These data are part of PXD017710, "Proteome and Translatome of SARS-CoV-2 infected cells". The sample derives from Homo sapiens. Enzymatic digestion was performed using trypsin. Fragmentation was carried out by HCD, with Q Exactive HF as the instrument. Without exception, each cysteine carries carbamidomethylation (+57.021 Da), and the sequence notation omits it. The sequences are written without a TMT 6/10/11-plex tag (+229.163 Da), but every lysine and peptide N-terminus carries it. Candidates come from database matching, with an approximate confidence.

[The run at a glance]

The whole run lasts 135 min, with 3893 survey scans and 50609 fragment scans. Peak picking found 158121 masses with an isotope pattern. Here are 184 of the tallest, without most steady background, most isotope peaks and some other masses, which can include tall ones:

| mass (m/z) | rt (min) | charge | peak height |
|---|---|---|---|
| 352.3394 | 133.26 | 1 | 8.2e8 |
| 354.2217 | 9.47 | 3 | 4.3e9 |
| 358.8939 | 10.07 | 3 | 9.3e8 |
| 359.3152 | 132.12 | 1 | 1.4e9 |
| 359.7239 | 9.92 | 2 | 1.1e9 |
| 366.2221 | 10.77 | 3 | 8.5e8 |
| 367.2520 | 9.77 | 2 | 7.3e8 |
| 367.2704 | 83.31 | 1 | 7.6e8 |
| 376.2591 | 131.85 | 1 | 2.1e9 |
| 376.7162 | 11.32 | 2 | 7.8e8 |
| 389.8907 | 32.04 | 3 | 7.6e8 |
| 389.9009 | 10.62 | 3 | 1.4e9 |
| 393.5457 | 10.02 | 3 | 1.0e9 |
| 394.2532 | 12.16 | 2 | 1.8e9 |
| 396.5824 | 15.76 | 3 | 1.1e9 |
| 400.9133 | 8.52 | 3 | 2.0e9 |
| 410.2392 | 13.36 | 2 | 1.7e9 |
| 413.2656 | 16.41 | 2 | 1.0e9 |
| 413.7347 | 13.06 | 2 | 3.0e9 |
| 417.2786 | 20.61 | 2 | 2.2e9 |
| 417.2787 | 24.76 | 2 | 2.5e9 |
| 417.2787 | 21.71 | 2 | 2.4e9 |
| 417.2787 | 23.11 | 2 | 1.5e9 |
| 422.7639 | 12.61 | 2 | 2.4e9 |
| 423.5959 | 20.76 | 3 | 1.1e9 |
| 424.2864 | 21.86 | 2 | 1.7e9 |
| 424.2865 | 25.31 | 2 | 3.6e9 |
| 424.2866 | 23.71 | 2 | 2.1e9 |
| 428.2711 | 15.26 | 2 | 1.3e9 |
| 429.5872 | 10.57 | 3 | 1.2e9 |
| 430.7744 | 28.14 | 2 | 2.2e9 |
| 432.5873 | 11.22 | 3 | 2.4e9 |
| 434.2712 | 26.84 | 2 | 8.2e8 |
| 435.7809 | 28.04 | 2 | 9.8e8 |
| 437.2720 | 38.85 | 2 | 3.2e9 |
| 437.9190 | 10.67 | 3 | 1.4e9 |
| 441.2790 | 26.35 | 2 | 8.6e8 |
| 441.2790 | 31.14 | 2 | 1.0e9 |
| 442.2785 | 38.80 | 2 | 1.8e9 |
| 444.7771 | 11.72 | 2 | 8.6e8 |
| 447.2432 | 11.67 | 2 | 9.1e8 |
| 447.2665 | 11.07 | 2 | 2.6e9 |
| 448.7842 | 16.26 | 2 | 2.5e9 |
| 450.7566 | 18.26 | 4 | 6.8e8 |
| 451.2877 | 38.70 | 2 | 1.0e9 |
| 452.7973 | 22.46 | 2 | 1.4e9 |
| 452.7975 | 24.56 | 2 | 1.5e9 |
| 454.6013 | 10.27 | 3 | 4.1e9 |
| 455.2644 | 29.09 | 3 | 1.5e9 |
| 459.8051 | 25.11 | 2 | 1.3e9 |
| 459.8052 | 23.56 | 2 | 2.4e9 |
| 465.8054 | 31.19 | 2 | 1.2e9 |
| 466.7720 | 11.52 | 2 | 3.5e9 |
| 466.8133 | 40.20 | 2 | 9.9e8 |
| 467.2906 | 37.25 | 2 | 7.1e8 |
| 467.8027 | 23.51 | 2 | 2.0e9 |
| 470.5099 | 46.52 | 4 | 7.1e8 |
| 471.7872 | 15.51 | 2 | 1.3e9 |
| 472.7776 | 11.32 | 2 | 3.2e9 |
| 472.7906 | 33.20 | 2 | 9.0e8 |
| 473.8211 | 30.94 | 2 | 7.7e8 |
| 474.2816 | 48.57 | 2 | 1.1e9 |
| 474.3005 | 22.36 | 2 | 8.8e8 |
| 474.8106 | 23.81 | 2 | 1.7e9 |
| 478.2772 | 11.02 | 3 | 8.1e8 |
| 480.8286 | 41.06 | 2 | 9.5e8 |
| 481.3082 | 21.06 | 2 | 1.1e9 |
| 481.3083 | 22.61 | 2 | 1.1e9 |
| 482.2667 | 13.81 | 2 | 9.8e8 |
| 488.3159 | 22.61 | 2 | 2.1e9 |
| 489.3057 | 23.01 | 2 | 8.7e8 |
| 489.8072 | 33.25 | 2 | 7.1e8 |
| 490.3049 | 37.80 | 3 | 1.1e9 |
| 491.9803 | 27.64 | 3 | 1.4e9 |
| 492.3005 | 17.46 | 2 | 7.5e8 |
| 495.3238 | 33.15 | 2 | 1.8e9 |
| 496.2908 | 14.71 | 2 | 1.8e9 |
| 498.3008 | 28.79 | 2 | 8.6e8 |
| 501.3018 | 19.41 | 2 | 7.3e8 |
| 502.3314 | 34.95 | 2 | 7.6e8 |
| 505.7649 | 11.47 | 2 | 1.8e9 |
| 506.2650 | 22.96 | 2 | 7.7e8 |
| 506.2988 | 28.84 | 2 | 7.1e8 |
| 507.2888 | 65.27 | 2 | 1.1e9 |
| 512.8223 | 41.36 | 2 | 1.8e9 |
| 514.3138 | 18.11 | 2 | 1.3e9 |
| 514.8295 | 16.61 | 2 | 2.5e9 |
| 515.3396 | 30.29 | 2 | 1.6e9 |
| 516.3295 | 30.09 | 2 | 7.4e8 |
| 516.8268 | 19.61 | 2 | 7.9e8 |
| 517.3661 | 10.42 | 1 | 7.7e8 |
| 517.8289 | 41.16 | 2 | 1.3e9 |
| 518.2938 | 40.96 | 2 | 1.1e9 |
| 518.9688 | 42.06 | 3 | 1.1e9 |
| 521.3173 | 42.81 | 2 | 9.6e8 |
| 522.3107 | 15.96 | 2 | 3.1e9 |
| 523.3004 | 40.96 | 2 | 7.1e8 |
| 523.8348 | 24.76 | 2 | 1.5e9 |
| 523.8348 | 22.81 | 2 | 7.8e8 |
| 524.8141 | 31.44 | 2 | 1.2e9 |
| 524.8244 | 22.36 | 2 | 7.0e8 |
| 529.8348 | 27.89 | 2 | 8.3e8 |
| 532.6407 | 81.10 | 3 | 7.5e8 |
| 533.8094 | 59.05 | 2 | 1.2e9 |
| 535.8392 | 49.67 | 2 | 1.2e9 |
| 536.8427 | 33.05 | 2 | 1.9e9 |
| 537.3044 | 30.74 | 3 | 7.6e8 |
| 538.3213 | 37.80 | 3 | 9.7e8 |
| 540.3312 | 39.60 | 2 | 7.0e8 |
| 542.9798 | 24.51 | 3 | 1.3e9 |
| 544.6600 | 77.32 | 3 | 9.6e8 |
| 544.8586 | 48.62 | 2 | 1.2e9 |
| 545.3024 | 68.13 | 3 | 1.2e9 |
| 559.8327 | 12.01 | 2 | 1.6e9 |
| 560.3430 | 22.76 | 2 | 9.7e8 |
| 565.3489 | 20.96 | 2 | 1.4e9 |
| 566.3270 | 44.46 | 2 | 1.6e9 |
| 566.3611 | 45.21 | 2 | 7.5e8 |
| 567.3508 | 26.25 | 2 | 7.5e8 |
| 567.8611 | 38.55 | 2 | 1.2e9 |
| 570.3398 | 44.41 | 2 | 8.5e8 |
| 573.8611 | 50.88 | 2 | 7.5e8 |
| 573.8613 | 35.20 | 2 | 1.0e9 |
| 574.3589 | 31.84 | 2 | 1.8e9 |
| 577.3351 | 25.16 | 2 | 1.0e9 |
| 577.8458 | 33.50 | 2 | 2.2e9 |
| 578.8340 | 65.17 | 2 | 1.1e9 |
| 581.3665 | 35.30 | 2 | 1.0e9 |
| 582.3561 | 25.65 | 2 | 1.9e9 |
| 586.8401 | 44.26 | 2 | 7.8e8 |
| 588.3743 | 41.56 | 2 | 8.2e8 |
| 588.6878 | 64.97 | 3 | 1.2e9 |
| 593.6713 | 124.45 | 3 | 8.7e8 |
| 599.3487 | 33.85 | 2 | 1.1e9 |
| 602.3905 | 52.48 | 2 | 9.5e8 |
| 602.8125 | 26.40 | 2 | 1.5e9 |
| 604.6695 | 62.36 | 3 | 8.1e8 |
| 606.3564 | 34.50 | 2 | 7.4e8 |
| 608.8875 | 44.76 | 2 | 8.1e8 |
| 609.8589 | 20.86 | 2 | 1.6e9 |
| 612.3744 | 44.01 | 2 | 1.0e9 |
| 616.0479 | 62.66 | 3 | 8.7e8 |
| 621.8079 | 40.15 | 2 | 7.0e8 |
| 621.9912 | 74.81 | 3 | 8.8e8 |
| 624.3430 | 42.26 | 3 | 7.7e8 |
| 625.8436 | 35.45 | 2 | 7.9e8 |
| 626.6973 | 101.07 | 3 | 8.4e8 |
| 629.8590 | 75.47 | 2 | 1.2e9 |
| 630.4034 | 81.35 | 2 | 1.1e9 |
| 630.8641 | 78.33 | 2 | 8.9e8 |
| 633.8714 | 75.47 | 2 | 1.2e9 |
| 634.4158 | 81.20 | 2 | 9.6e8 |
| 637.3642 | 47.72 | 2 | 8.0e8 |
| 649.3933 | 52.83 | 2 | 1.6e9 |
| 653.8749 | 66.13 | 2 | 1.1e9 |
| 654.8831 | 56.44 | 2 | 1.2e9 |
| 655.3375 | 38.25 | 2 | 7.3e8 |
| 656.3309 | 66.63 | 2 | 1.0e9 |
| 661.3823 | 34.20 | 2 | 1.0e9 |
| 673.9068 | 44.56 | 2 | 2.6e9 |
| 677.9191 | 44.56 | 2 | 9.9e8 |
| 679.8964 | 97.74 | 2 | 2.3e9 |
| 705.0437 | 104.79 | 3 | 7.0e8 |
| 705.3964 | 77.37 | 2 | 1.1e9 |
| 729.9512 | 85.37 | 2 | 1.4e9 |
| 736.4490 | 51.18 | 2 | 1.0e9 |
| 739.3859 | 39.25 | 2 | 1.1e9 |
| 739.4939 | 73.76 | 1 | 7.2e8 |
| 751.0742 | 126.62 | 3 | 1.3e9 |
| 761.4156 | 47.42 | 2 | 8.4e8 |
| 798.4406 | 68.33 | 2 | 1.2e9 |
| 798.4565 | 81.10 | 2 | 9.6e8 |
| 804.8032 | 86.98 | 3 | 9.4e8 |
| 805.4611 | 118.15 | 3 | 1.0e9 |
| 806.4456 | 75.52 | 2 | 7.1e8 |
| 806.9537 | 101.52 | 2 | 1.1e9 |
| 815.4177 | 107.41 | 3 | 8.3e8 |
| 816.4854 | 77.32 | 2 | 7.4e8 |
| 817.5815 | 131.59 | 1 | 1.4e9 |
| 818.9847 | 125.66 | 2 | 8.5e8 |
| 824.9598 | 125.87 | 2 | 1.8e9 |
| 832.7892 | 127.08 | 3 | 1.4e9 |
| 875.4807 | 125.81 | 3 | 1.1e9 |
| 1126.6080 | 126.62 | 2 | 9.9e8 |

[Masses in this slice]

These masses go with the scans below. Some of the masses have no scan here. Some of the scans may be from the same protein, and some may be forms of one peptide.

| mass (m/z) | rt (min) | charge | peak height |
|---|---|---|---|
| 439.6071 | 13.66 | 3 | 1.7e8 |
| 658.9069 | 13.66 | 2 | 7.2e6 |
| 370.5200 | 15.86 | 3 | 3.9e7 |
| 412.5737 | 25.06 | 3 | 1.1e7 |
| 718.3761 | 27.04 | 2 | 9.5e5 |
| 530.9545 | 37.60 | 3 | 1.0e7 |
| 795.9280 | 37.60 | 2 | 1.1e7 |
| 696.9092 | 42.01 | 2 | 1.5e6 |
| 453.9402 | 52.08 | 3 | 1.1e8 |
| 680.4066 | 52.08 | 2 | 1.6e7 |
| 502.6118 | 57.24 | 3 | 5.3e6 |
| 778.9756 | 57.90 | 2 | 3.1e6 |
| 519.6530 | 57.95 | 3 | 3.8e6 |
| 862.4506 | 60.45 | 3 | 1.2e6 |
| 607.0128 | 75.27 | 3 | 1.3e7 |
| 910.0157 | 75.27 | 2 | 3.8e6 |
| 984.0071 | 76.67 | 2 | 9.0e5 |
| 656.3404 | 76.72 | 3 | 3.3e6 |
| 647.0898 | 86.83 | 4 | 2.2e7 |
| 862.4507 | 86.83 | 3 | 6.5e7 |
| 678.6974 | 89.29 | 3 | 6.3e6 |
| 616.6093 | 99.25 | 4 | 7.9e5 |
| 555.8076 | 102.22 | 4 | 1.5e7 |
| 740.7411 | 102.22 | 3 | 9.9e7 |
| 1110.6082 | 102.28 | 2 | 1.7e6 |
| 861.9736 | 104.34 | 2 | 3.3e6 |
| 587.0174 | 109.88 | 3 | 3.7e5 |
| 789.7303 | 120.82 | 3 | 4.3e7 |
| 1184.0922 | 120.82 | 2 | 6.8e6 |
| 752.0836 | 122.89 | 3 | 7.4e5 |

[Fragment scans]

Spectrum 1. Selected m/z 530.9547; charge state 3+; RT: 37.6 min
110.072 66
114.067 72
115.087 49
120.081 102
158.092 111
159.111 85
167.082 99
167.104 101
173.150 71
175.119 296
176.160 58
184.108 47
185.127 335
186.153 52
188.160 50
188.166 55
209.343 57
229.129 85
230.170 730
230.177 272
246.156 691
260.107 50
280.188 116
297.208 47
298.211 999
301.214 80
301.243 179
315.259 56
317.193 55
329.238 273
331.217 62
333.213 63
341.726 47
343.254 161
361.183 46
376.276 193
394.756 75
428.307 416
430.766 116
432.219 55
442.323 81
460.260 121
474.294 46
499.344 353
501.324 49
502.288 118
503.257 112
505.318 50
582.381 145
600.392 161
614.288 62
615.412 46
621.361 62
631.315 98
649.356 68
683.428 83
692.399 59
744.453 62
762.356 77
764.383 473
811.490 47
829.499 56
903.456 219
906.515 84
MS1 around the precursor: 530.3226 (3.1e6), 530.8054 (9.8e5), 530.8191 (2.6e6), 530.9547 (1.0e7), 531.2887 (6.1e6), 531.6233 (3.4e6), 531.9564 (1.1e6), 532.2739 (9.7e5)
Ions assigned: 158.092 [y1-NH3], 175.119 [y1], 229.129 [y2-NH3], 230.170 [cleaved tag], 246.156 [y2], 301.243 [a1], 329.238 [b1], 361.183 [y3], 428.307 [b2], 432.219 [y4], 499.344 [b3], 503.257 [y5], 582.381 [b4-H2O], 600.392 [b4], 614.288 [y6-NH3], 631.315 [y6], 683.428 [b5-H2O], 762.356 [y7], 811.490 [b6-H2O], 829.499 [b6]
Best match: VVATTQMQAADAR (99%)
From: Aminopeptidase N (ANPEP, P15144)

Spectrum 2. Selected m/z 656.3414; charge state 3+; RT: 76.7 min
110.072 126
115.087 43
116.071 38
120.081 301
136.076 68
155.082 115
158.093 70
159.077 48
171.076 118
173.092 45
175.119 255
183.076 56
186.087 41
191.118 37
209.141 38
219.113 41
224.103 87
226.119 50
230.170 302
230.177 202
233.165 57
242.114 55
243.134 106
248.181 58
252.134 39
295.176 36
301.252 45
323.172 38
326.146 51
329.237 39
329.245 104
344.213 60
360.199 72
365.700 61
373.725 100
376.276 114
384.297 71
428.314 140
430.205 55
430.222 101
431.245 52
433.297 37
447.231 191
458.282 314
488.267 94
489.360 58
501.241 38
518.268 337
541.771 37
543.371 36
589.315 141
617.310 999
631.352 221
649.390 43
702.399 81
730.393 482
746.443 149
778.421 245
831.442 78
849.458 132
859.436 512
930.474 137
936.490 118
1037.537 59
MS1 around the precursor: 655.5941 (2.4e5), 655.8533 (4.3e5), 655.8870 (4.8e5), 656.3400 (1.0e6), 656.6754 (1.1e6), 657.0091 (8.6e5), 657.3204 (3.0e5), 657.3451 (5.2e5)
Ions assigned: 120.081 [F immonium], 155.082 [internal AT-H2O], 158.093 [y1-NH3], 159.077 [internal SA], 173.092 [internal AT], 175.119 [y1], 186.087 [internal GQ], 191.118 [internal AF-CO], 219.113 [internal AF], 230.170 [cleaved tag], 243.134 [internal EL], 344.213 [b1], 360.199 [y3], 430.205 [y4-NH3], 431.245 [b2], 447.231 [y4], 488.267 [b3], 501.241 [y5-NH3], 518.268 [y5], 589.315 [a4], 617.310 [b4], 631.352 [y6], 702.399 [a5], 730.393 [b5], 778.421 [y7], 831.442 [y8-H2O], 849.458 [y8], 859.436 [b6], 930.474 [b7], 936.490 [y9], 1037.537 [y10]
Best match: NSGELEATSAFLASGQR (99%)
From: Telomeric repeat-binding factor 2-interacting protein 1 (TERF2IP, Q9NYB0)

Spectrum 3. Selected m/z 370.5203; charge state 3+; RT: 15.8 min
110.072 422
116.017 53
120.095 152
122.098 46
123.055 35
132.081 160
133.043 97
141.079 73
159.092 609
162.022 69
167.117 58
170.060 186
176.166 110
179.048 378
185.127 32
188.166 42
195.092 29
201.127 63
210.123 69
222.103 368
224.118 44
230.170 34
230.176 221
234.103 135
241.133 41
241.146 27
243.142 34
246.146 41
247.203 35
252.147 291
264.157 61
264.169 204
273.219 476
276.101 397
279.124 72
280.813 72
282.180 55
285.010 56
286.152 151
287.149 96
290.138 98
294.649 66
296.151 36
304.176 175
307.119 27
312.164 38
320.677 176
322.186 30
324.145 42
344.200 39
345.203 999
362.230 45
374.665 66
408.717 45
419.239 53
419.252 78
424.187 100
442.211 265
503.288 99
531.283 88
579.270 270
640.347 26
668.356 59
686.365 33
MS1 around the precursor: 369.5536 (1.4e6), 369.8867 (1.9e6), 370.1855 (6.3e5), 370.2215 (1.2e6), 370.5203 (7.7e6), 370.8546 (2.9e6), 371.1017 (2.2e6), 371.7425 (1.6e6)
Ions assigned: no ion series assigned
Best match: no reliable match

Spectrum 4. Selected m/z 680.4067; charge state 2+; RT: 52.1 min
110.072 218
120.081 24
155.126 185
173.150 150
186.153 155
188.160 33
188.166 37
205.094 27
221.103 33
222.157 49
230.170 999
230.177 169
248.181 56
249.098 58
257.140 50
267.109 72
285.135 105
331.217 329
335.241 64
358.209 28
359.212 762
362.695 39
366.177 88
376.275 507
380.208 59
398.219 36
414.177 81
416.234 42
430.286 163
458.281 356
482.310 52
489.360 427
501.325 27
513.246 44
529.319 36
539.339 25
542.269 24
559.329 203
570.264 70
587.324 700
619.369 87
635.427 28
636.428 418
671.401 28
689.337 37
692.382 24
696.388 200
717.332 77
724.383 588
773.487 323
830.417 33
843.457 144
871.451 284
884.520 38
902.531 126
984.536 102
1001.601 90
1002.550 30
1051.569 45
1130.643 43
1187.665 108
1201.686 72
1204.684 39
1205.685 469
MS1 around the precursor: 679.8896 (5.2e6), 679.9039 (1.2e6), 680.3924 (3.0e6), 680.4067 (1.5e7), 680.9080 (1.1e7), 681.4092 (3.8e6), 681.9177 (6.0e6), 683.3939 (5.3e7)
Ions assigned: 110.072 [H immonium], 120.081 [F immonium], 230.170 [cleaved tag], 249.098 [internal EH-H2O], 257.140 [internal HF-CO], 267.109 [internal EH], 285.135 [internal HF], 331.217 [a1], 359.212 [b1], 362.695 [b4^2+], 366.177 [internal VEH], 376.275 [y1], 398.219 [internal HFL], 414.177 [internal EHF], 430.286 [a2], 458.281 [b2], 489.360 [y2], 513.246 [internal VEHF], 559.329 [a3], 587.324 [b3], 636.428 [y3], 671.401 [parent-H2O^2+], 696.388 [a4], 724.383 [b4], 773.487 [y4], 843.457 [a5], 871.451 [b5], 884.520 [y5-H2O], 902.531 [y5], 984.536 [b6], 1001.601 [y6]
Best match: EVEHFLK (99%)
From: Monocarboxylate transporter 4 (SLC16A3, O15427) (or a close relative)

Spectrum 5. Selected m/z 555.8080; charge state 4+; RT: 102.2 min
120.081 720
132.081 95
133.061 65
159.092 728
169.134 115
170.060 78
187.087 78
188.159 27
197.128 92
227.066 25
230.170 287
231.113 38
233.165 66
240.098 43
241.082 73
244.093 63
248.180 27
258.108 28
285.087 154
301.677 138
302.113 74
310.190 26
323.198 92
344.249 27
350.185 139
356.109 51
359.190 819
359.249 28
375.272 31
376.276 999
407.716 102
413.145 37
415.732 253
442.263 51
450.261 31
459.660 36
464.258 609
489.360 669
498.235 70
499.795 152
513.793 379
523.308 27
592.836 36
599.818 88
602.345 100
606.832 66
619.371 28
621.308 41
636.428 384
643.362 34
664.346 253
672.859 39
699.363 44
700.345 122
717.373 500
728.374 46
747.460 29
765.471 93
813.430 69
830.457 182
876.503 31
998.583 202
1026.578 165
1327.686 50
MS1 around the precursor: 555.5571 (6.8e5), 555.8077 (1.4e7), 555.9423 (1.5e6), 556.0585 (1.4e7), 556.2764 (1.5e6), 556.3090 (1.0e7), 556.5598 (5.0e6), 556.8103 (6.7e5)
Ions assigned: 120.081 [F immonium], 159.092 [W immonium], 169.134 [internal PV-CO], 197.128 [internal PV], 230.170 [cleaved tag], 240.098 [internal QE-H2O], 244.093 [internal DQ], 258.108 [internal QE], 301.677 [b3^2+], 302.113 [internal WD], 350.185 [b4-H2O^2+], 359.190 [b4^2+], 359.249 [y1-NH3], 376.276 [y1], 415.732 [b5^2+], 464.258 [b6^2+], 489.360 [y2], 498.235 [internal PVWD], 513.793 [b7^2+], 602.345 [b3], 606.832 [b8^2+], 636.428 [y3], 664.346 [b9^2+], 699.363 [b4-H2O], 700.345 [b4-NH3], 717.373 [b4], 728.374 [b10^2+], 747.460 [y4-H2O], 765.471 [y4], 813.430 [b5-NH3], 830.457 [b5], 876.503 [y5-NH3], 998.583 [a7], 1026.578 [b7], 1327.686 [b9]
Best match: RTDDIPVWDQEFLK (99%)
From: S-phase kinase-associated protein 1 (SKP1, P63208)

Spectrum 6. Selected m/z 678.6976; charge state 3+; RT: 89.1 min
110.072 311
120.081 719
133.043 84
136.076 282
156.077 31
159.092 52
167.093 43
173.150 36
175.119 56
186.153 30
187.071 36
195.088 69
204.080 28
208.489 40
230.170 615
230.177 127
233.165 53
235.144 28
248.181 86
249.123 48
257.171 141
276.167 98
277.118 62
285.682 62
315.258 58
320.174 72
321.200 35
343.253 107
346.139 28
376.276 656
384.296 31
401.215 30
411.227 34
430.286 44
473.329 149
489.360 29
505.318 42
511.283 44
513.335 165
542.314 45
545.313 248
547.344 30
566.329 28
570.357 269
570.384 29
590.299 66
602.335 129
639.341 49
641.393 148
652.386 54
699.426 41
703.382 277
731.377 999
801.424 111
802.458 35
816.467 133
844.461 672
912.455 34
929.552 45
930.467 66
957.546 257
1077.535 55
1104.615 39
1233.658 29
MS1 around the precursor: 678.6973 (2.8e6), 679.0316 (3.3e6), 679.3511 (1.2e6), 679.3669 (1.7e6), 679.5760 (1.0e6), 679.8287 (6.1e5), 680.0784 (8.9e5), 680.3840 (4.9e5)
Ions assigned: 110.072 [H immonium], 120.081 [F immonium], 133.043 [C(cam) immonium], 167.093 [internal GH-CO], 187.071 [internal GE], 195.088 [internal GH], 230.170 [cleaved tag], 249.123 [internal FE-CO], 257.171 [y2^2+], 277.118 [internal FE], 285.682 [y3^2+], 315.258 [a1], 321.200 [y4^2+], 343.253 [b1], 376.276 [y1], 401.215 [y5^2+], 430.286 [b2], 513.335 [y2], 545.313 [b3], 570.357 [y3], 602.335 [b4], 641.393 [y4], 703.382 [a5], 731.377 [b5], 801.424 [y5], 816.467 [a6], 844.461 [b6], 912.455 [y6-H2O], 929.552 [a7], 930.467 [y6], 957.546 [b7], 1077.535 [y7], 1104.615 [b8], 1233.658 [b9]
Best match: LSDGELLFECAGHK (99%)
From: Angio-associated migratory cell protein (AAMP, Q13685)

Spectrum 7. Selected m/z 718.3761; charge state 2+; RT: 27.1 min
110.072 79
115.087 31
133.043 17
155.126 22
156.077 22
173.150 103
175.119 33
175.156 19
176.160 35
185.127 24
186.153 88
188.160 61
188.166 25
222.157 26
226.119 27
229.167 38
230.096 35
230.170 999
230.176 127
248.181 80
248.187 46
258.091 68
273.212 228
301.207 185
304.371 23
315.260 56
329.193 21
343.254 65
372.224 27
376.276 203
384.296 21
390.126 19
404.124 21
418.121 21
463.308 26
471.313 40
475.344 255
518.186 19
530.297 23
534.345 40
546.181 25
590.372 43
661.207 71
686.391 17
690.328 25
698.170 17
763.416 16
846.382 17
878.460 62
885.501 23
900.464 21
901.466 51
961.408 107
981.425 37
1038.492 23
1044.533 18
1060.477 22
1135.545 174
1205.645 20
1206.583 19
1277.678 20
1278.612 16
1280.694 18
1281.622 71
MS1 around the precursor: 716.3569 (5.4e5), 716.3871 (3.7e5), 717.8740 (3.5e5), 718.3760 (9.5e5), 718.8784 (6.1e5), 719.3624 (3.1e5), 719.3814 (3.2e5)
Ions assigned: 133.043 [C(cam) immonium], 230.170 [cleaved tag], 273.212 [a1], 301.207 [b1], 376.276 [y1], 404.124 [internal CGAD], 418.121 [internal PCC], 475.344 [y2], 530.297 [a3], 546.181 [internal PCCGA], 590.372 [y3], 661.207 [internal PCCGAD], 846.382 [b6], 878.460 [y6], 961.408 [b7], 1038.492 [y7], 1060.477 [b8], 1135.545 [y8]
Best match: APCCGADVK (99%)
From: TNF receptor-associated factor 2 (TRAF2, Q12933)

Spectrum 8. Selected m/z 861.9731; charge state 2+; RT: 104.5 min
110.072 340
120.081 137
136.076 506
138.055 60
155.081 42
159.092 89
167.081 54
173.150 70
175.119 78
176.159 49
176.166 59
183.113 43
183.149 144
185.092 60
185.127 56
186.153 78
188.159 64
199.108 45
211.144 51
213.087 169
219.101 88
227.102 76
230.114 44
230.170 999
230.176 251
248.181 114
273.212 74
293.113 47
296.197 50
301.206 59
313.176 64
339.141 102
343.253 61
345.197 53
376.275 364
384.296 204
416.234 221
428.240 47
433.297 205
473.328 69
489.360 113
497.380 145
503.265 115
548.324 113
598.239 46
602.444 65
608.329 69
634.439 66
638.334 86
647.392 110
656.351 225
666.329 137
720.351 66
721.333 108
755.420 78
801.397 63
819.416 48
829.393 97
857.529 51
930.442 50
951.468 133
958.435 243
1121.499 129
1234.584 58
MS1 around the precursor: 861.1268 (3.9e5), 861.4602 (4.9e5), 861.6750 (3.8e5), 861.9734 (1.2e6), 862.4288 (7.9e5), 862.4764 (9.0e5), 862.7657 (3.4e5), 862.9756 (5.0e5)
Ions assigned: 136.076 [Y immonium], 230.170 [cleaved tag], 273.212 [a1], 301.206 [b1], 376.275 [y1], 416.234 [b2], 489.360 [y2], 503.265 [b3], 602.444 [y3], 638.334 [a4], 666.329 [b4], 801.397 [a5], 829.393 [b5], 930.442 [a6], 958.435 [b6], 1121.499 [b7], 1234.584 [b8]
Best match: ADSYYEYLLK (99%)
From: Endoplasmic reticulum mannosyl-oligosaccharide 1,2-alpha-mannosidase (MAN1B1, Q9UKM7)

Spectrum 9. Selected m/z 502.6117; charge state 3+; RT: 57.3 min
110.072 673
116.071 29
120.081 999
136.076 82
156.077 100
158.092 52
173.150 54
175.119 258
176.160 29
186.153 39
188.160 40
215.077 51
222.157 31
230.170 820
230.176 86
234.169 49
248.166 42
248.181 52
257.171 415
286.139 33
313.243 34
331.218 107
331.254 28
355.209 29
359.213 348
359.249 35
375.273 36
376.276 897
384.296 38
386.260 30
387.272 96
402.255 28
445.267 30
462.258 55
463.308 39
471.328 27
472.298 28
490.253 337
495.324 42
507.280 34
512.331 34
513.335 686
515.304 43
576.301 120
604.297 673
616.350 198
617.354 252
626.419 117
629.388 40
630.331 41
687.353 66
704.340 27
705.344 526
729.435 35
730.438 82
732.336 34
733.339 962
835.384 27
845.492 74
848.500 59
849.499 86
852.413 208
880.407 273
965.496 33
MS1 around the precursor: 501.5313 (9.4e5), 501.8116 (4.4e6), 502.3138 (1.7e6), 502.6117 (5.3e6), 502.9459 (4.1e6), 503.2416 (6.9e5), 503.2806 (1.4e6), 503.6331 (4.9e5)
Ions assigned: 110.072 [H immonium], 120.081 [F immonium], 230.170 [cleaved tag], 257.171 [y2^2+], 331.218 [a1], 359.213 [b1], 359.249 [y1-NH3], 376.276 [y1], 462.258 [a2], 490.253 [b2], 495.324 [y2-H2O], 513.335 [y2], 576.301 [a3], 604.297 [b3], 626.419 [y3], 705.344 [a4], 733.339 [b4], 852.413 [a5], 880.407 [b5]
Best match: EMNEFIHK (99%)
From: Arginine/serine-rich protein PNISR (PNISR, Q8TF01)

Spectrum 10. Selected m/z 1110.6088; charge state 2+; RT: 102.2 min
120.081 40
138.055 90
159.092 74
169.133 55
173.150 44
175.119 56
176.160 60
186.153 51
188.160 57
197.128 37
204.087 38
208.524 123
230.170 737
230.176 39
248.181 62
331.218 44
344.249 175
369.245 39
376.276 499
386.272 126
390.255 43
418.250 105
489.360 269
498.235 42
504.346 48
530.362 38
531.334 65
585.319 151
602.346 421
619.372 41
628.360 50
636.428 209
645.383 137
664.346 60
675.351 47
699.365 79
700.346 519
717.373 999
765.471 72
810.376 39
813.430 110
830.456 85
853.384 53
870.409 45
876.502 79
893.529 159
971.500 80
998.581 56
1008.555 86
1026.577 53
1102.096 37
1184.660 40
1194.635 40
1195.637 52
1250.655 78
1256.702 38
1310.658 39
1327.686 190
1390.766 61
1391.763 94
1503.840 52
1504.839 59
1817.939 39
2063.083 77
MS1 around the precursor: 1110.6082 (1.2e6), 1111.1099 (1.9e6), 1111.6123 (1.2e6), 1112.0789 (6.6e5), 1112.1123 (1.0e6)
Same neutral mass as scan 5, at another charge and at about the same time. Shared peaks include scan 5's b5, b7, b9, b9^2+, y1, y2, y3 and y4.
Ions assigned: 120.081 [F immonium], 159.092 [W immonium], 169.133 [internal PV-CO], 197.128 [internal PV], 230.170 [cleaved tag], 376.276 [y1], 386.272 [b1], 489.360 [y2], 498.235 [internal PVWD], 585.319 [b3-NH3], 602.346 [b3], 636.428 [y3], 664.346 [b9^2+], 699.365 [b4-H2O], 700.346 [b4-NH3], 717.373 [b4], 765.471 [y4], 813.430 [b5-NH3], 830.456 [b5], 876.502 [y5-NH3], 893.529 [y5], 998.581 [a7], 1008.555 [y6], 1026.577 [b7], 1102.096 [parent-NH3^2+], 1194.635 [y7], 1195.637 [b8-NH3], 1310.658 [b9-NH3], 1327.686 [b9], 1390.766 [y9], 1391.763 [y9 13C], 1503.840 [y10], 1504.839 [y10 13C]
Best match: RTDDIPVWDQEFLK (99%)
From: S-phase kinase-associated protein 1 (SKP1, P63208)

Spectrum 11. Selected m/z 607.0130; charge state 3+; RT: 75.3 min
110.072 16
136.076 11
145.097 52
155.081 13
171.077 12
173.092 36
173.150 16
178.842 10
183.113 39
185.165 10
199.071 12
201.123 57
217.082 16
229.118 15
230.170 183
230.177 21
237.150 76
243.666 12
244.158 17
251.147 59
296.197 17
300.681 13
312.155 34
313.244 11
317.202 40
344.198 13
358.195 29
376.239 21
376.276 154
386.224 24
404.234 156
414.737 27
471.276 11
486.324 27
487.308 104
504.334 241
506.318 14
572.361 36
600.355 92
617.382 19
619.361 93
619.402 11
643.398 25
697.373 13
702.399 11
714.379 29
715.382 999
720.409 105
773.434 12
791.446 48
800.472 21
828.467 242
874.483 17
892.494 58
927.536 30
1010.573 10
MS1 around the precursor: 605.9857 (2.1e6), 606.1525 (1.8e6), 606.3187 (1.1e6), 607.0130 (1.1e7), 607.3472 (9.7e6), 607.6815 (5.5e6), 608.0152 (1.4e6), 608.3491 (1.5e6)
Ions assigned: 145.097 [internal TA-CO], 155.081 [internal TA-H2O], 173.092 [internal TA], 183.113 [internal VT-H2O], 199.071 [internal TD-H2O], 201.123 [internal VT], 217.082 [internal TD], 229.118 [internal DL], 230.170 [cleaved tag], 244.158 [y2-NH3^2+], 312.155 [internal PVD], 317.202 [b1], 376.239 [a2], 376.276 [y1], 386.224 [b2-H2O], 404.234 [b2], 486.324 [y2-H2O], 487.308 [y2-NH3], 504.334 [y2], 572.361 [a4], 600.355 [b4], 619.361 [y3], 697.373 [b5-H2O], 702.399 [y4-H2O], 715.382 [b5], 720.409 [y4], 773.434 [y5-H2O], 791.446 [y5], 800.472 [a6], 828.467 [b6], 874.483 [y6-H2O], 892.494 [y6], 927.536 [b7], 1010.573 [b8-H2O]
Best match: SSPVDLVTATDQK (99%)
From: Inositol monophosphatase 1 (IMPA1, P29218)

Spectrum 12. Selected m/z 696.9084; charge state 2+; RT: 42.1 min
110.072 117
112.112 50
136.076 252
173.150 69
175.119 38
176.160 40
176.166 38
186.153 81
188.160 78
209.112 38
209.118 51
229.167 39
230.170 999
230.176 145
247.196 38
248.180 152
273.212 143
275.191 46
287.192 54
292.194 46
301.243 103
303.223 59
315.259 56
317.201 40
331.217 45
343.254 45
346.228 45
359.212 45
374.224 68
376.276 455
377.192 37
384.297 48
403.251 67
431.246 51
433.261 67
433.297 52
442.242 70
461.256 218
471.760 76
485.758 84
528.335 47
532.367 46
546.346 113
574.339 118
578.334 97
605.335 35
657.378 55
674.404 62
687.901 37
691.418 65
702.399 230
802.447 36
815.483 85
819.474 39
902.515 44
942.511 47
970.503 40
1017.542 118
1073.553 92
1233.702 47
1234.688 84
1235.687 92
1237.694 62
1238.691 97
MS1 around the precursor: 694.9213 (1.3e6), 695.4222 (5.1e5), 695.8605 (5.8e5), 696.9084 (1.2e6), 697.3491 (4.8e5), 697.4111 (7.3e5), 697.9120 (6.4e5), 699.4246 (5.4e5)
Ions assigned: 230.170 [cleaved tag], 287.192 [b1], 346.228 [a2], 374.224 [b2], 376.276 [y1], 433.261 [a3], 461.256 [b3], 546.346 [a4], 574.339 [b4], 578.334 [y3], 674.404 [a5], 687.901 [parent-H2O^2+], 691.418 [y4], 702.399 [b5], 802.447 [y5-NH3], 815.483 [b6], 819.474 [y5], 902.515 [b7], 1017.542 [b8]
Best match: GSSIQLSDK (99%)
From: Transforming growth factor-beta receptor-associated protein 1 (TGFBRAP1, Q8WUH2)

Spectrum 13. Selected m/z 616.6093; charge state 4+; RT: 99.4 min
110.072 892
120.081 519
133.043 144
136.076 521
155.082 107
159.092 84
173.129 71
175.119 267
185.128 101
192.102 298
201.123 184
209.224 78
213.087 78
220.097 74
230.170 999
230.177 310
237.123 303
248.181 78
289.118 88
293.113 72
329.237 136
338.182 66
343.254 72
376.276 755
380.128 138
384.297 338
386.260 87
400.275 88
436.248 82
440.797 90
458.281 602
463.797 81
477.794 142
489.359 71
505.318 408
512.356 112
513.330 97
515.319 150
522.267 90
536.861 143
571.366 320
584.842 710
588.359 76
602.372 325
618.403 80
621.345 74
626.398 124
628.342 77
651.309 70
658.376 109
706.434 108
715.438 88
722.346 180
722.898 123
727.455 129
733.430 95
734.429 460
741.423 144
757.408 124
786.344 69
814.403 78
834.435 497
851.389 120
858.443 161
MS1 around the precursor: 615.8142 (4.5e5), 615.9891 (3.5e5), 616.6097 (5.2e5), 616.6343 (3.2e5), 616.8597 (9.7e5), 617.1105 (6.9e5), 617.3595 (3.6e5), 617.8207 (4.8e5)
Ions assigned: 110.072 [H immonium], 136.076 [Y immonium], 230.170 [cleaved tag], 343.254 [b1], 376.276 [y1], 436.248 [b5^2+], 458.281 [b2], 505.318 [y2], 536.861 [y5^2+], 571.366 [b3], 602.372 [y3], 706.434 [y8-H2O^2+], 715.438 [y8^2+], 734.429 [b4]
Best match: IDIYHYELDIKPEK (99%)
From: Protein argonaute-2 (AGO2, Q9UKV8)

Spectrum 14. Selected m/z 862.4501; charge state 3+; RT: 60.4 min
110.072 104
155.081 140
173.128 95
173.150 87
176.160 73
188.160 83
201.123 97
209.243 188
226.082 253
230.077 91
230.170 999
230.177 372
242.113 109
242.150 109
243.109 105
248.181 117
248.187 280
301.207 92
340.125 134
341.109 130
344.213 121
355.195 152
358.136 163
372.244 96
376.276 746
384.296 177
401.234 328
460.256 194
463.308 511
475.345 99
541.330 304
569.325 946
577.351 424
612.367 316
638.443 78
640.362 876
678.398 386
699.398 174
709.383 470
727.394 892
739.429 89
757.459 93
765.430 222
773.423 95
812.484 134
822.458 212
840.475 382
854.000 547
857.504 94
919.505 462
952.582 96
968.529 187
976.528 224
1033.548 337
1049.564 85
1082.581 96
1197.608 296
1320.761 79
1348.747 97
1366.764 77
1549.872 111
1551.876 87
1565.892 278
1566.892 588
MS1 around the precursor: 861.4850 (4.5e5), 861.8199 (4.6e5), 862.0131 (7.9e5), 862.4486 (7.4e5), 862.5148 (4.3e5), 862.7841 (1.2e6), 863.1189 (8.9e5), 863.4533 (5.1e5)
Ions assigned: 155.081 [internal GP], 173.128 [internal SL-CO], 201.123 [internal SL], 230.077 [internal ND], 230.170 [cleaved tag], 242.113 [internal PGS], 242.150 [internal LQ], 243.109 [internal QN], 344.213 [b2], 358.136 [internal QND], 376.276 [y1], 401.234 [b3], 460.256 [y7^2+], 463.308 [y2], 541.330 [a5], 569.325 [b5], 577.351 [y3], 612.367 [a6], 640.362 [b6], 678.398 [y4], 699.398 [a7], 709.383 [b7-H2O], 727.394 [b7], 765.430 [y5], 812.484 [a8], 822.458 [y6], 840.475 [b8], 919.505 [y7], 968.529 [b9], 976.528 [y8], 1033.548 [y9], 1082.581 [b10], 1197.608 [b11]
Best match: GGGPAASLQNDLNQGGPGSTNSK (99%)
From: Abscission/NoCut checkpoint regulator (ZFYVE19, Q96K21)

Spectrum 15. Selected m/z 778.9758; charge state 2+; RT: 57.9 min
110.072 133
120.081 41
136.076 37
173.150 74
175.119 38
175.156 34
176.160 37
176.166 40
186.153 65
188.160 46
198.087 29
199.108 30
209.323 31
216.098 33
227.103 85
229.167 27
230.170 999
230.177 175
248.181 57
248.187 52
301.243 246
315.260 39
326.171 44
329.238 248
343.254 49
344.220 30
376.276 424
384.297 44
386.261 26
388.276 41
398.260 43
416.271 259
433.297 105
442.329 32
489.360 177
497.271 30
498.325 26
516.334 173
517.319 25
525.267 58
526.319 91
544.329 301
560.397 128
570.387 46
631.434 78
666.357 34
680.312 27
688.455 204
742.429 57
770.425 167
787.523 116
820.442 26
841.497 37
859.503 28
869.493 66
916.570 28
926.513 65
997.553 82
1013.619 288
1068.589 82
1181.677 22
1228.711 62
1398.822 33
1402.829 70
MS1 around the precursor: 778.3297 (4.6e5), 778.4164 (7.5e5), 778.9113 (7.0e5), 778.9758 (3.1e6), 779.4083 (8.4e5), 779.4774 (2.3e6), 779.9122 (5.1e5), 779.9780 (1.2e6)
Ions assigned: 198.087 [internal SQ-H2O], 199.108 [internal PE-CO], 216.098 [internal SQ], 227.103 [internal PE], 230.170 [cleaved tag], 301.243 [a1], 326.171 [internal PEV], 329.238 [b1], 376.276 [y1], 388.276 [a2], 398.260 [b2-H2O], 416.271 [b2], 489.360 [y2], 516.334 [a3], 525.267 [internal PEVGAA], 526.319 [b3-H2O], 544.329 [b3], 560.397 [y3], 631.434 [y4], 688.455 [y5], 742.429 [a5], 770.425 [b5], 787.523 [y6], 841.497 [a6], 869.493 [b6], 916.570 [y7], 926.513 [b7], 997.553 [b8], 1013.619 [y8], 1068.589 [b9], 1181.677 [b10], 1228.711 [y10]
Best match: VSQPEVGAAIK (99%)
From: Telomeric repeat-binding factor 2-interacting protein 1 (TERF2IP, Q9NYB0)

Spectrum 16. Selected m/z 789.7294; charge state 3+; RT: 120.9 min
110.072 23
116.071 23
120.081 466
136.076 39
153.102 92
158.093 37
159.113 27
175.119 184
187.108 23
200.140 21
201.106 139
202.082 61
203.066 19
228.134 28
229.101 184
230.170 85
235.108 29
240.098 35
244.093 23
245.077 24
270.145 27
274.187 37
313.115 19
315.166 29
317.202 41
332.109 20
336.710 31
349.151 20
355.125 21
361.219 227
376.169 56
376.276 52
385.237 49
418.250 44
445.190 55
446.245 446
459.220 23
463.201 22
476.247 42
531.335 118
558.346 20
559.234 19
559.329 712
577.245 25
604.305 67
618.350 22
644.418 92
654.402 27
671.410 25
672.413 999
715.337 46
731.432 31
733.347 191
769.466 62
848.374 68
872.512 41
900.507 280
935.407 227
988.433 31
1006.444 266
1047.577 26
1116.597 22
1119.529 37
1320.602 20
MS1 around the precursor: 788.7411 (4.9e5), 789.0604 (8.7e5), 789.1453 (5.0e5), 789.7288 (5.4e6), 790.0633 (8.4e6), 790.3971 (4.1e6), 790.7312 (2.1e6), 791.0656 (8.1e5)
Ions assigned: 120.081 [F immonium], 158.093 [y1-NH3], 159.113 [internal SV-CO], 175.119 [y1], 187.108 [internal SV], 200.140 [internal NL-CO], 201.106 [internal PM-CO], 202.082 [internal SN], 203.066 [internal SD], 228.134 [internal NL], 229.101 [internal PM], 230.170 [cleaved tag], 235.108 [internal FS], 244.093 [internal QD], 245.077 [internal DE], 274.187 [y2], 315.166 [internal SNL], 317.202 [b1], 332.109 [internal SDE], 349.151 [internal FSN], 361.219 [y3], 376.169 [internal PMF], 418.250 [a2], 446.245 [b2], 459.220 [y4-NH3], 463.201 [internal PMFS], 476.247 [y4], 531.335 [a3], 559.329 [b3], 577.245 [internal PMFSN], 604.305 [y5], 644.418 [a4], 654.402 [b4-H2O], 672.413 [b4], 715.337 [y6-H2O], 733.347 [y6], 769.466 [b5], 848.374 [y7], 872.512 [a6], 900.507 [b6], 935.407 [y8], 988.433 [y9-H2O], 1006.444 [y9], 1047.577 [b7], 1116.597 [b8-H2O], 1119.529 [y10], 1320.602 [y12]
Best match: SEIIPMFSNLASDEQDSVR (99%)
From: Serine/threonine-protein phosphatase 2A 65 kDa regulatory subunit A alpha isoform (PPP2R1A, P30153)

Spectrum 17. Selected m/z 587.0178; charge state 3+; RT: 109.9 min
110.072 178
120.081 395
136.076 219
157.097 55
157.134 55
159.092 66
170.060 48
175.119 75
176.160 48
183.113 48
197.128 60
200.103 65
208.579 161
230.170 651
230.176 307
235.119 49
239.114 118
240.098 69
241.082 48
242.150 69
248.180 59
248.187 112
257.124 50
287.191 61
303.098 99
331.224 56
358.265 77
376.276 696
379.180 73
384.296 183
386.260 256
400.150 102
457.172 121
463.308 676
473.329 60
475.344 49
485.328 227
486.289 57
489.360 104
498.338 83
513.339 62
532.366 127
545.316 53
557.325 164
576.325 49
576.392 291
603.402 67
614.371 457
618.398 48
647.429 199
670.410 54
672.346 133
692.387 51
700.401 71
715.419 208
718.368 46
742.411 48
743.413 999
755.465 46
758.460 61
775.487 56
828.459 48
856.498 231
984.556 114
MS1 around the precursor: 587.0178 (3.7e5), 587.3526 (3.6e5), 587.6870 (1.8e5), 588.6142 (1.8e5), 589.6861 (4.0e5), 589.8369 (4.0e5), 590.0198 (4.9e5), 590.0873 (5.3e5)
Ions assigned: 200.103 [internal QA], 230.170 [cleaved tag], 242.150 [internal LQ], 257.124 [internal QQ], 287.191 [b1], 358.265 [a2], 376.276 [y1], 386.260 [b2], 463.308 [y2], 485.328 [b3], 576.392 [y3], 614.371 [b4], 647.429 [y4], 715.419 [a5], 743.413 [b5], 758.460 [y5-NH3], 775.487 [y5], 856.498 [b6], 984.556 [b7]
Best match: GVVQ[Deamidated]ELQQAISK (99%)
From: Elongation factor 1-delta (EEF1D, P29692)

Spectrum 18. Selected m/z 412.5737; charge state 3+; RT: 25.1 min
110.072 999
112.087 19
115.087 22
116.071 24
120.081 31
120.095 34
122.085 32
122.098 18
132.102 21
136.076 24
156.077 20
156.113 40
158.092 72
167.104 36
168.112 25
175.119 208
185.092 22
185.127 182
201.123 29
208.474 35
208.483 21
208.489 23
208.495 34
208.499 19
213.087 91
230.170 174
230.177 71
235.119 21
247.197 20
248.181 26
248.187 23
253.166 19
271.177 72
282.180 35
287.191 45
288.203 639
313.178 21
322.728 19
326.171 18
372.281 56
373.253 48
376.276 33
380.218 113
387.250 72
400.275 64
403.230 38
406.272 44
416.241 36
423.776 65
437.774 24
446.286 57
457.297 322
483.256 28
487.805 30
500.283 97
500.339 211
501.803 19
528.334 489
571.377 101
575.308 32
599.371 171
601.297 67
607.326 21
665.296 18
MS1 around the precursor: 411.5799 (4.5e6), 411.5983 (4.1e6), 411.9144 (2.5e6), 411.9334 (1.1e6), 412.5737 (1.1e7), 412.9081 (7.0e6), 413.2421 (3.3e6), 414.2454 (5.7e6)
Ions assigned: 110.072 [H immonium], 112.087 [R-NH3 immonium], 158.092 [y1-NH3], 175.119 [y1], 185.092 [internal PD-CO], 213.087 [internal PD], 230.170 [cleaved tag], 235.119 [internal HP], 271.177 [y2-NH3], 287.191 [b1], 288.203 [y2], 326.171 [internal PDL], 372.281 [a2], 400.275 [b2], 403.230 [y3], 457.297 [b3], 483.256 [y4-NH3], 500.283 [y4], 500.339 [a4], 528.334 [b4], 571.377 [a5], 599.371 [b5]
Best match: GLGAAHPDLR (99%)
From: CCAAT/enhancer-binding protein alpha (CEBPA, P49715)

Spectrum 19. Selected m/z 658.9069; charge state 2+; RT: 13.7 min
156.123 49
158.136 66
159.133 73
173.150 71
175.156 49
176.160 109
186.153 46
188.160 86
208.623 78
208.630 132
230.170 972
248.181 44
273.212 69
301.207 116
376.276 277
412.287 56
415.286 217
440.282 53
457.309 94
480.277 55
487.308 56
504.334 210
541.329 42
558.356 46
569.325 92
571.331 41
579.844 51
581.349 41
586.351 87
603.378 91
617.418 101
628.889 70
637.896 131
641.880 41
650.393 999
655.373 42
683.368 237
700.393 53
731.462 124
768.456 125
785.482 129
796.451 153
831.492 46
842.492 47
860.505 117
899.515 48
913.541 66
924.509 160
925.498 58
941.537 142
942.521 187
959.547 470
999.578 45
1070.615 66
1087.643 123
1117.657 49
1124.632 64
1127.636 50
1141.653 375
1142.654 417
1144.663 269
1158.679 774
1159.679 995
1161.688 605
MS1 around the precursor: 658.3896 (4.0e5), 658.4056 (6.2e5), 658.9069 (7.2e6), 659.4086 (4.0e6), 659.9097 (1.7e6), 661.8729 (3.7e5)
Ions assigned: 230.170 [cleaved tag], 273.212 [a1], 301.207 [b1], 376.276 [y1], 440.282 [b2-NH3], 457.309 [b2], 487.308 [y2-NH3], 504.334 [y2], 558.356 [a3], 569.325 [b3-NH3], 586.351 [b3], 617.418 [y3], 650.393 [parent-NH3^2+], 683.368 [b4-NH3], 700.393 [b4], 731.462 [y4], 796.451 [b5-NH3], 842.492 [y5-H2O], 860.505 [y5], 913.541 [a6], 924.509 [b6-NH3], 941.537 [b6], 999.578 [y6-NH3]
Best match: ARENIQK (99%)
From: Elongation factor 1-delta (EEF1D, P29692)

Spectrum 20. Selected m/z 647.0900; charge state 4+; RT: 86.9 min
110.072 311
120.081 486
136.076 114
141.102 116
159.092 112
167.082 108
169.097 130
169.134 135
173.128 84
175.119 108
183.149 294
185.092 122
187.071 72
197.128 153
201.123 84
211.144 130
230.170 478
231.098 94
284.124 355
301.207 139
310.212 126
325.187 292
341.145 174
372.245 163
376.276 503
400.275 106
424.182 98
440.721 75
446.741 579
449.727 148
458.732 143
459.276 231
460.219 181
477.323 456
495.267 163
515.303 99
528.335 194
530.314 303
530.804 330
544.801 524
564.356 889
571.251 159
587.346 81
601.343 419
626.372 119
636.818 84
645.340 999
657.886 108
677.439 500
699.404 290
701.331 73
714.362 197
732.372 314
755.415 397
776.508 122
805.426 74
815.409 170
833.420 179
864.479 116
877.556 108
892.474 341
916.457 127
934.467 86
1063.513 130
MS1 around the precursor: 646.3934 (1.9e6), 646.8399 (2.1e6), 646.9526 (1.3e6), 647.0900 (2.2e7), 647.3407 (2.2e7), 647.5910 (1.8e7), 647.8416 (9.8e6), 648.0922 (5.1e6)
Ions assigned: 120.081 [F immonium], 141.102 [internal PA-CO], 169.097 [internal PA], 173.128 [internal TV-CO], 187.071 [internal AD], 201.123 [internal TV], 230.170 [cleaved tag], 231.098 [internal TE], 284.124 [internal PAD], 301.207 [b1], 341.145 [internal PADG], 372.245 [b2], 376.276 [y1], 459.276 [b3], 477.323 [y2], 530.314 [b4], 564.356 [y3], 645.340 [b5], 677.439 [y4], 714.362 [b6-H2O], 732.372 [b6], 776.508 [y5], 805.426 [a7], 815.409 [b7-H2O], 833.420 [b7], 877.556 [y6], 916.457 [b8-H2O], 934.467 [b8], 1063.513 [b9]
Best match: AASADSTTEGTPADGFTVLSTK (99%)
From: Core histone macro-H2A.1 (MACROH2A1, O75367)

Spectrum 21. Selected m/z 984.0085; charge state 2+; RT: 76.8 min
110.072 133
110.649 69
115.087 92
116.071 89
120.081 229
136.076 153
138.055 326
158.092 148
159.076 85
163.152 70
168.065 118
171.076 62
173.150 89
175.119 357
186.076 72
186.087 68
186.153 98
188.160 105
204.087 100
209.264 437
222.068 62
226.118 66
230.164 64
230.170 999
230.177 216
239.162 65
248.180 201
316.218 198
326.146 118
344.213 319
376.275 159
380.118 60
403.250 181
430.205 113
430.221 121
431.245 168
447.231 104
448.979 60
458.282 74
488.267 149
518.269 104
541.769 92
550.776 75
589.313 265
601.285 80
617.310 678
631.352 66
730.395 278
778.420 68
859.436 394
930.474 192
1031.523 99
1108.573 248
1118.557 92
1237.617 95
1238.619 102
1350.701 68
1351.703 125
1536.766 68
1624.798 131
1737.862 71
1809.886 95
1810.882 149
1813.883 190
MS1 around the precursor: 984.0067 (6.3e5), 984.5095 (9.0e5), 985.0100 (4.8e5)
Same neutral mass as scan 2, in a different charge state and at about the same time. The peaks in common include that scan's b5, b6, b7, y1, y4, y5, y6 and y7.
Ions assigned: 120.081 [F immonium], 158.092 [y1-NH3], 159.076 [internal SA], 175.119 [y1], 186.087 [internal GQ], 230.170 [cleaved tag], 316.218 [a1], 344.213 [b1], 403.250 [a2], 430.205 [y4-NH3], 431.245 [b2], 447.231 [y4], 488.267 [b3], 518.269 [y5], 589.313 [a4], 617.310 [b4], 631.352 [y6], 730.395 [b5], 778.420 [y7], 859.436 [b6], 930.474 [b7], 1031.523 [b8], 1108.573 [y11], 1118.557 [b9], 1237.617 [y12], 1238.619 [y12 13C], 1350.701 [y13], 1536.766 [y15]
Best match: NSGELEATSAFLASGQR (99%)
From: Telomeric repeat-binding factor 2-interacting protein 1 (TERF2IP, Q9NYB0)

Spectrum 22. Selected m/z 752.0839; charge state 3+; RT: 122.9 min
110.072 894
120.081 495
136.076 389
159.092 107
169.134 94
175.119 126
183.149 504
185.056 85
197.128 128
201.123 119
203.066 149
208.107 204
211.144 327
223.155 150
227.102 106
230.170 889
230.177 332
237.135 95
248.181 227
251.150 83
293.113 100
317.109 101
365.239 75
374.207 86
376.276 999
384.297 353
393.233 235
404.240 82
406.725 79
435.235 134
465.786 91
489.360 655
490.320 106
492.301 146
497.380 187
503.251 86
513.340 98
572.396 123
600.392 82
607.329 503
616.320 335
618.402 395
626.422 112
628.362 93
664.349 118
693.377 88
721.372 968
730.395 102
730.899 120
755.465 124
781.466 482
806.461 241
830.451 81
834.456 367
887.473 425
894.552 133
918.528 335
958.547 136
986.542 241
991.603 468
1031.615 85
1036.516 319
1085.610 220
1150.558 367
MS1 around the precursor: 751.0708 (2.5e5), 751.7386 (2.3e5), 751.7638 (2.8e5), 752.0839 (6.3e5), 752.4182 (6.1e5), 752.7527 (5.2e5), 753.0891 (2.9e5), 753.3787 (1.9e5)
Ions assigned: 136.076 [Y immonium], 183.149 [internal LP-CO], 185.056 [internal SD-H2O], 201.123 [internal IS], 203.066 [internal SD], 211.144 [internal LP], 230.170 [cleaved tag], 293.113 [internal YE], 317.109 [internal SDN], 365.239 [a1], 374.207 [internal PLY], 376.276 [y1], 393.233 [b1], 489.360 [y2], 492.301 [b2], 503.251 [internal PLYE], 600.392 [y3-H2O], 607.329 [b3], 618.402 [y3], 664.349 [b4], 693.377 [a5], 721.372 [b5], 781.466 [y4], 806.461 [a6], 834.456 [b6], 894.552 [y5], 991.603 [y6], 1036.516 [b8], 1150.558 [b9]
Best match: YVDGGISDNLPLYELK (99%)
From: Patatin-like phospholipase domain-containing protein 2 (PNPLA2, Q96AD5)

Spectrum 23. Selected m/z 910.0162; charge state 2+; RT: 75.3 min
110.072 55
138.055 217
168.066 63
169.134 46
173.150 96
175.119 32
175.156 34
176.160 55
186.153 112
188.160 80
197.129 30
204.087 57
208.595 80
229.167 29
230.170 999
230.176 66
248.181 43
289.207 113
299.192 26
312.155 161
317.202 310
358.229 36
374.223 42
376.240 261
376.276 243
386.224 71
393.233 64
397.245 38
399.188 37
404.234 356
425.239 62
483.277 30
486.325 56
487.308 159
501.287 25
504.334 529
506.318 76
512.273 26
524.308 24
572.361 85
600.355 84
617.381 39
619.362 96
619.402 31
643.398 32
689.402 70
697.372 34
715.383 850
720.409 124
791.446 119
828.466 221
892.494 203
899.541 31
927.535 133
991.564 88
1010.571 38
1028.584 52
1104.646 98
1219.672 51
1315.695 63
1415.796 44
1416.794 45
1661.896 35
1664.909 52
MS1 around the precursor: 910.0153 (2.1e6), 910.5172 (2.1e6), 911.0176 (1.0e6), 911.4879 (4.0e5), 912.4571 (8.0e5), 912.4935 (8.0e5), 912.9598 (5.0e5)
The same neutral mass as scan 11, at another charge and at about the same time. Shared peaks include that scan's b6, b7, y1, y2, y3, y4, y5 and y6.
Ions assigned: 169.134 [internal PV-CO], 197.129 [internal PV], 230.170 [cleaved tag], 289.207 [a1], 312.155 [internal PVD], 317.202 [b1], 376.240 [a2], 376.276 [y1], 386.224 [b2-H2O], 399.188 [internal SPVD], 404.234 [b2], 425.239 [internal PVDL], 483.277 [b3-H2O], 486.325 [y2-H2O], 487.308 [y2-NH3], 501.287 [b3], 504.334 [y2], 524.308 [internal PVDLV], 572.361 [a4], 600.355 [b4], 619.362 [y3], 697.372 [b5-H2O], 715.383 [b5], 720.409 [y4], 791.446 [y5], 828.466 [b6], 892.494 [y6], 899.541 [a7], 927.535 [b7], 991.564 [y7], 1010.571 [b8-H2O], 1028.584 [b8], 1104.646 [y8], 1219.672 [y9], 1315.695 [b11], 1415.796 [y11], 1416.794 [y11 13C]
Best match: SSPVDLVTATDQK (99%)
From: Inositol monophosphatase 1 (IMPA1, P29218)

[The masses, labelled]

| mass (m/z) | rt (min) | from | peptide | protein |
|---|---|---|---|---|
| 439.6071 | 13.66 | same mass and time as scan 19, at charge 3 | ARENIQK | EEF1D |
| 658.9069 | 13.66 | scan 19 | ARENIQK | EEF1D |
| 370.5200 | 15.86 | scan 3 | unknown | - |
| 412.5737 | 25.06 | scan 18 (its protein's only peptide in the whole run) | GLGAAHPDLR | CEBPA (rests on one peptide) |
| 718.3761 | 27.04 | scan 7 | APCCGADVK | TRAF2 |
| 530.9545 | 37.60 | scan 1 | VVATTQMQAADAR | ANPEP |
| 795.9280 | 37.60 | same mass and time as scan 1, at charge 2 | VVATTQMQAADAR | ANPEP |
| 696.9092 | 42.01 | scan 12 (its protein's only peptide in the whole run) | GSSIQLSDK | TGFBRAP1 (rests on one peptide) |
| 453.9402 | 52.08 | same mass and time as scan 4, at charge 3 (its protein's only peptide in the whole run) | EVEHFLK | SLC16A3 (or a close relative) (rests on one peptide) |
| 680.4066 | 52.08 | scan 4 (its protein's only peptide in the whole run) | EVEHFLK | SLC16A3 (or a close relative) (rests on one peptide) |
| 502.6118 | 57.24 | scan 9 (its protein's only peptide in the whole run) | EMNEFIHK | PNISR (rests on one peptide) |
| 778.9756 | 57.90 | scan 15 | VSQPEVGAAIK | TERF2IP |
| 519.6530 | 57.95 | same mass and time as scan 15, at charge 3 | VSQPEVGAAIK | TERF2IP |
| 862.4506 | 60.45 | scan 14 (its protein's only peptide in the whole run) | GGGPAASLQNDLNQGGPGSTNSK | ZFYVE19 (rests on one peptide) |
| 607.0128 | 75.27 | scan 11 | SSPVDLVTATDQK | IMPA1 |
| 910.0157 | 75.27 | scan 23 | SSPVDLVTATDQK | IMPA1 |
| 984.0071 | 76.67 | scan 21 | NSGELEATSAFLASGQR | TERF2IP |
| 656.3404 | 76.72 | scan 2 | NSGELEATSAFLASGQR | TERF2IP |
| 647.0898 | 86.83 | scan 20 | AASADSTTEGTPADGFTVLSTK | MACROH2A1 |
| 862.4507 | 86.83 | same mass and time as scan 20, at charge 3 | AASADSTTEGTPADGFTVLSTK | MACROH2A1 |
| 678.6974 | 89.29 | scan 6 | LSDGELLFECAGHK | AAMP |
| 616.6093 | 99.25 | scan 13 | IDIYHYELDIKPEK | AGO2 |
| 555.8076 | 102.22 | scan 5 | RTDDIPVWDQEFLK | SKP1 |
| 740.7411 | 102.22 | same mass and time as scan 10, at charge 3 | RTDDIPVWDQEFLK | SKP1 |
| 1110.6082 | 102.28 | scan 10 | RTDDIPVWDQEFLK | SKP1 |
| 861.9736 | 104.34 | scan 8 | ADSYYEYLLK | MAN1B1 |
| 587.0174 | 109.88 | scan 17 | GVVQ[Deamidated]ELQQAISK | EEF1D |
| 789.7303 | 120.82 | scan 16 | SEIIPMFSNLASDEQDSVR | PPP2R1A |
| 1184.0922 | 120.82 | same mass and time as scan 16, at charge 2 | SEIIPMFSNLASDEQDSVR | PPP2R1A |
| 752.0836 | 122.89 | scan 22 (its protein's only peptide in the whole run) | YVDGGISDNLPLYELK | PNPLA2 (rests on one peptide) |

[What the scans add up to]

- Scans 2, 15 and 21: 2 peptides of Telomeric repeat-binding factor 2-interacting protein 1 (TERF2IP, Q9NYB0). These scans cover residues 306-316 and 339-355 of its 399 residues.
- Scans 17 and 19: 2 peptides of Elongation factor 1-delta (EEF1D, P29692). These scans cover residues 53-59 and 96-107 of its 281 residues.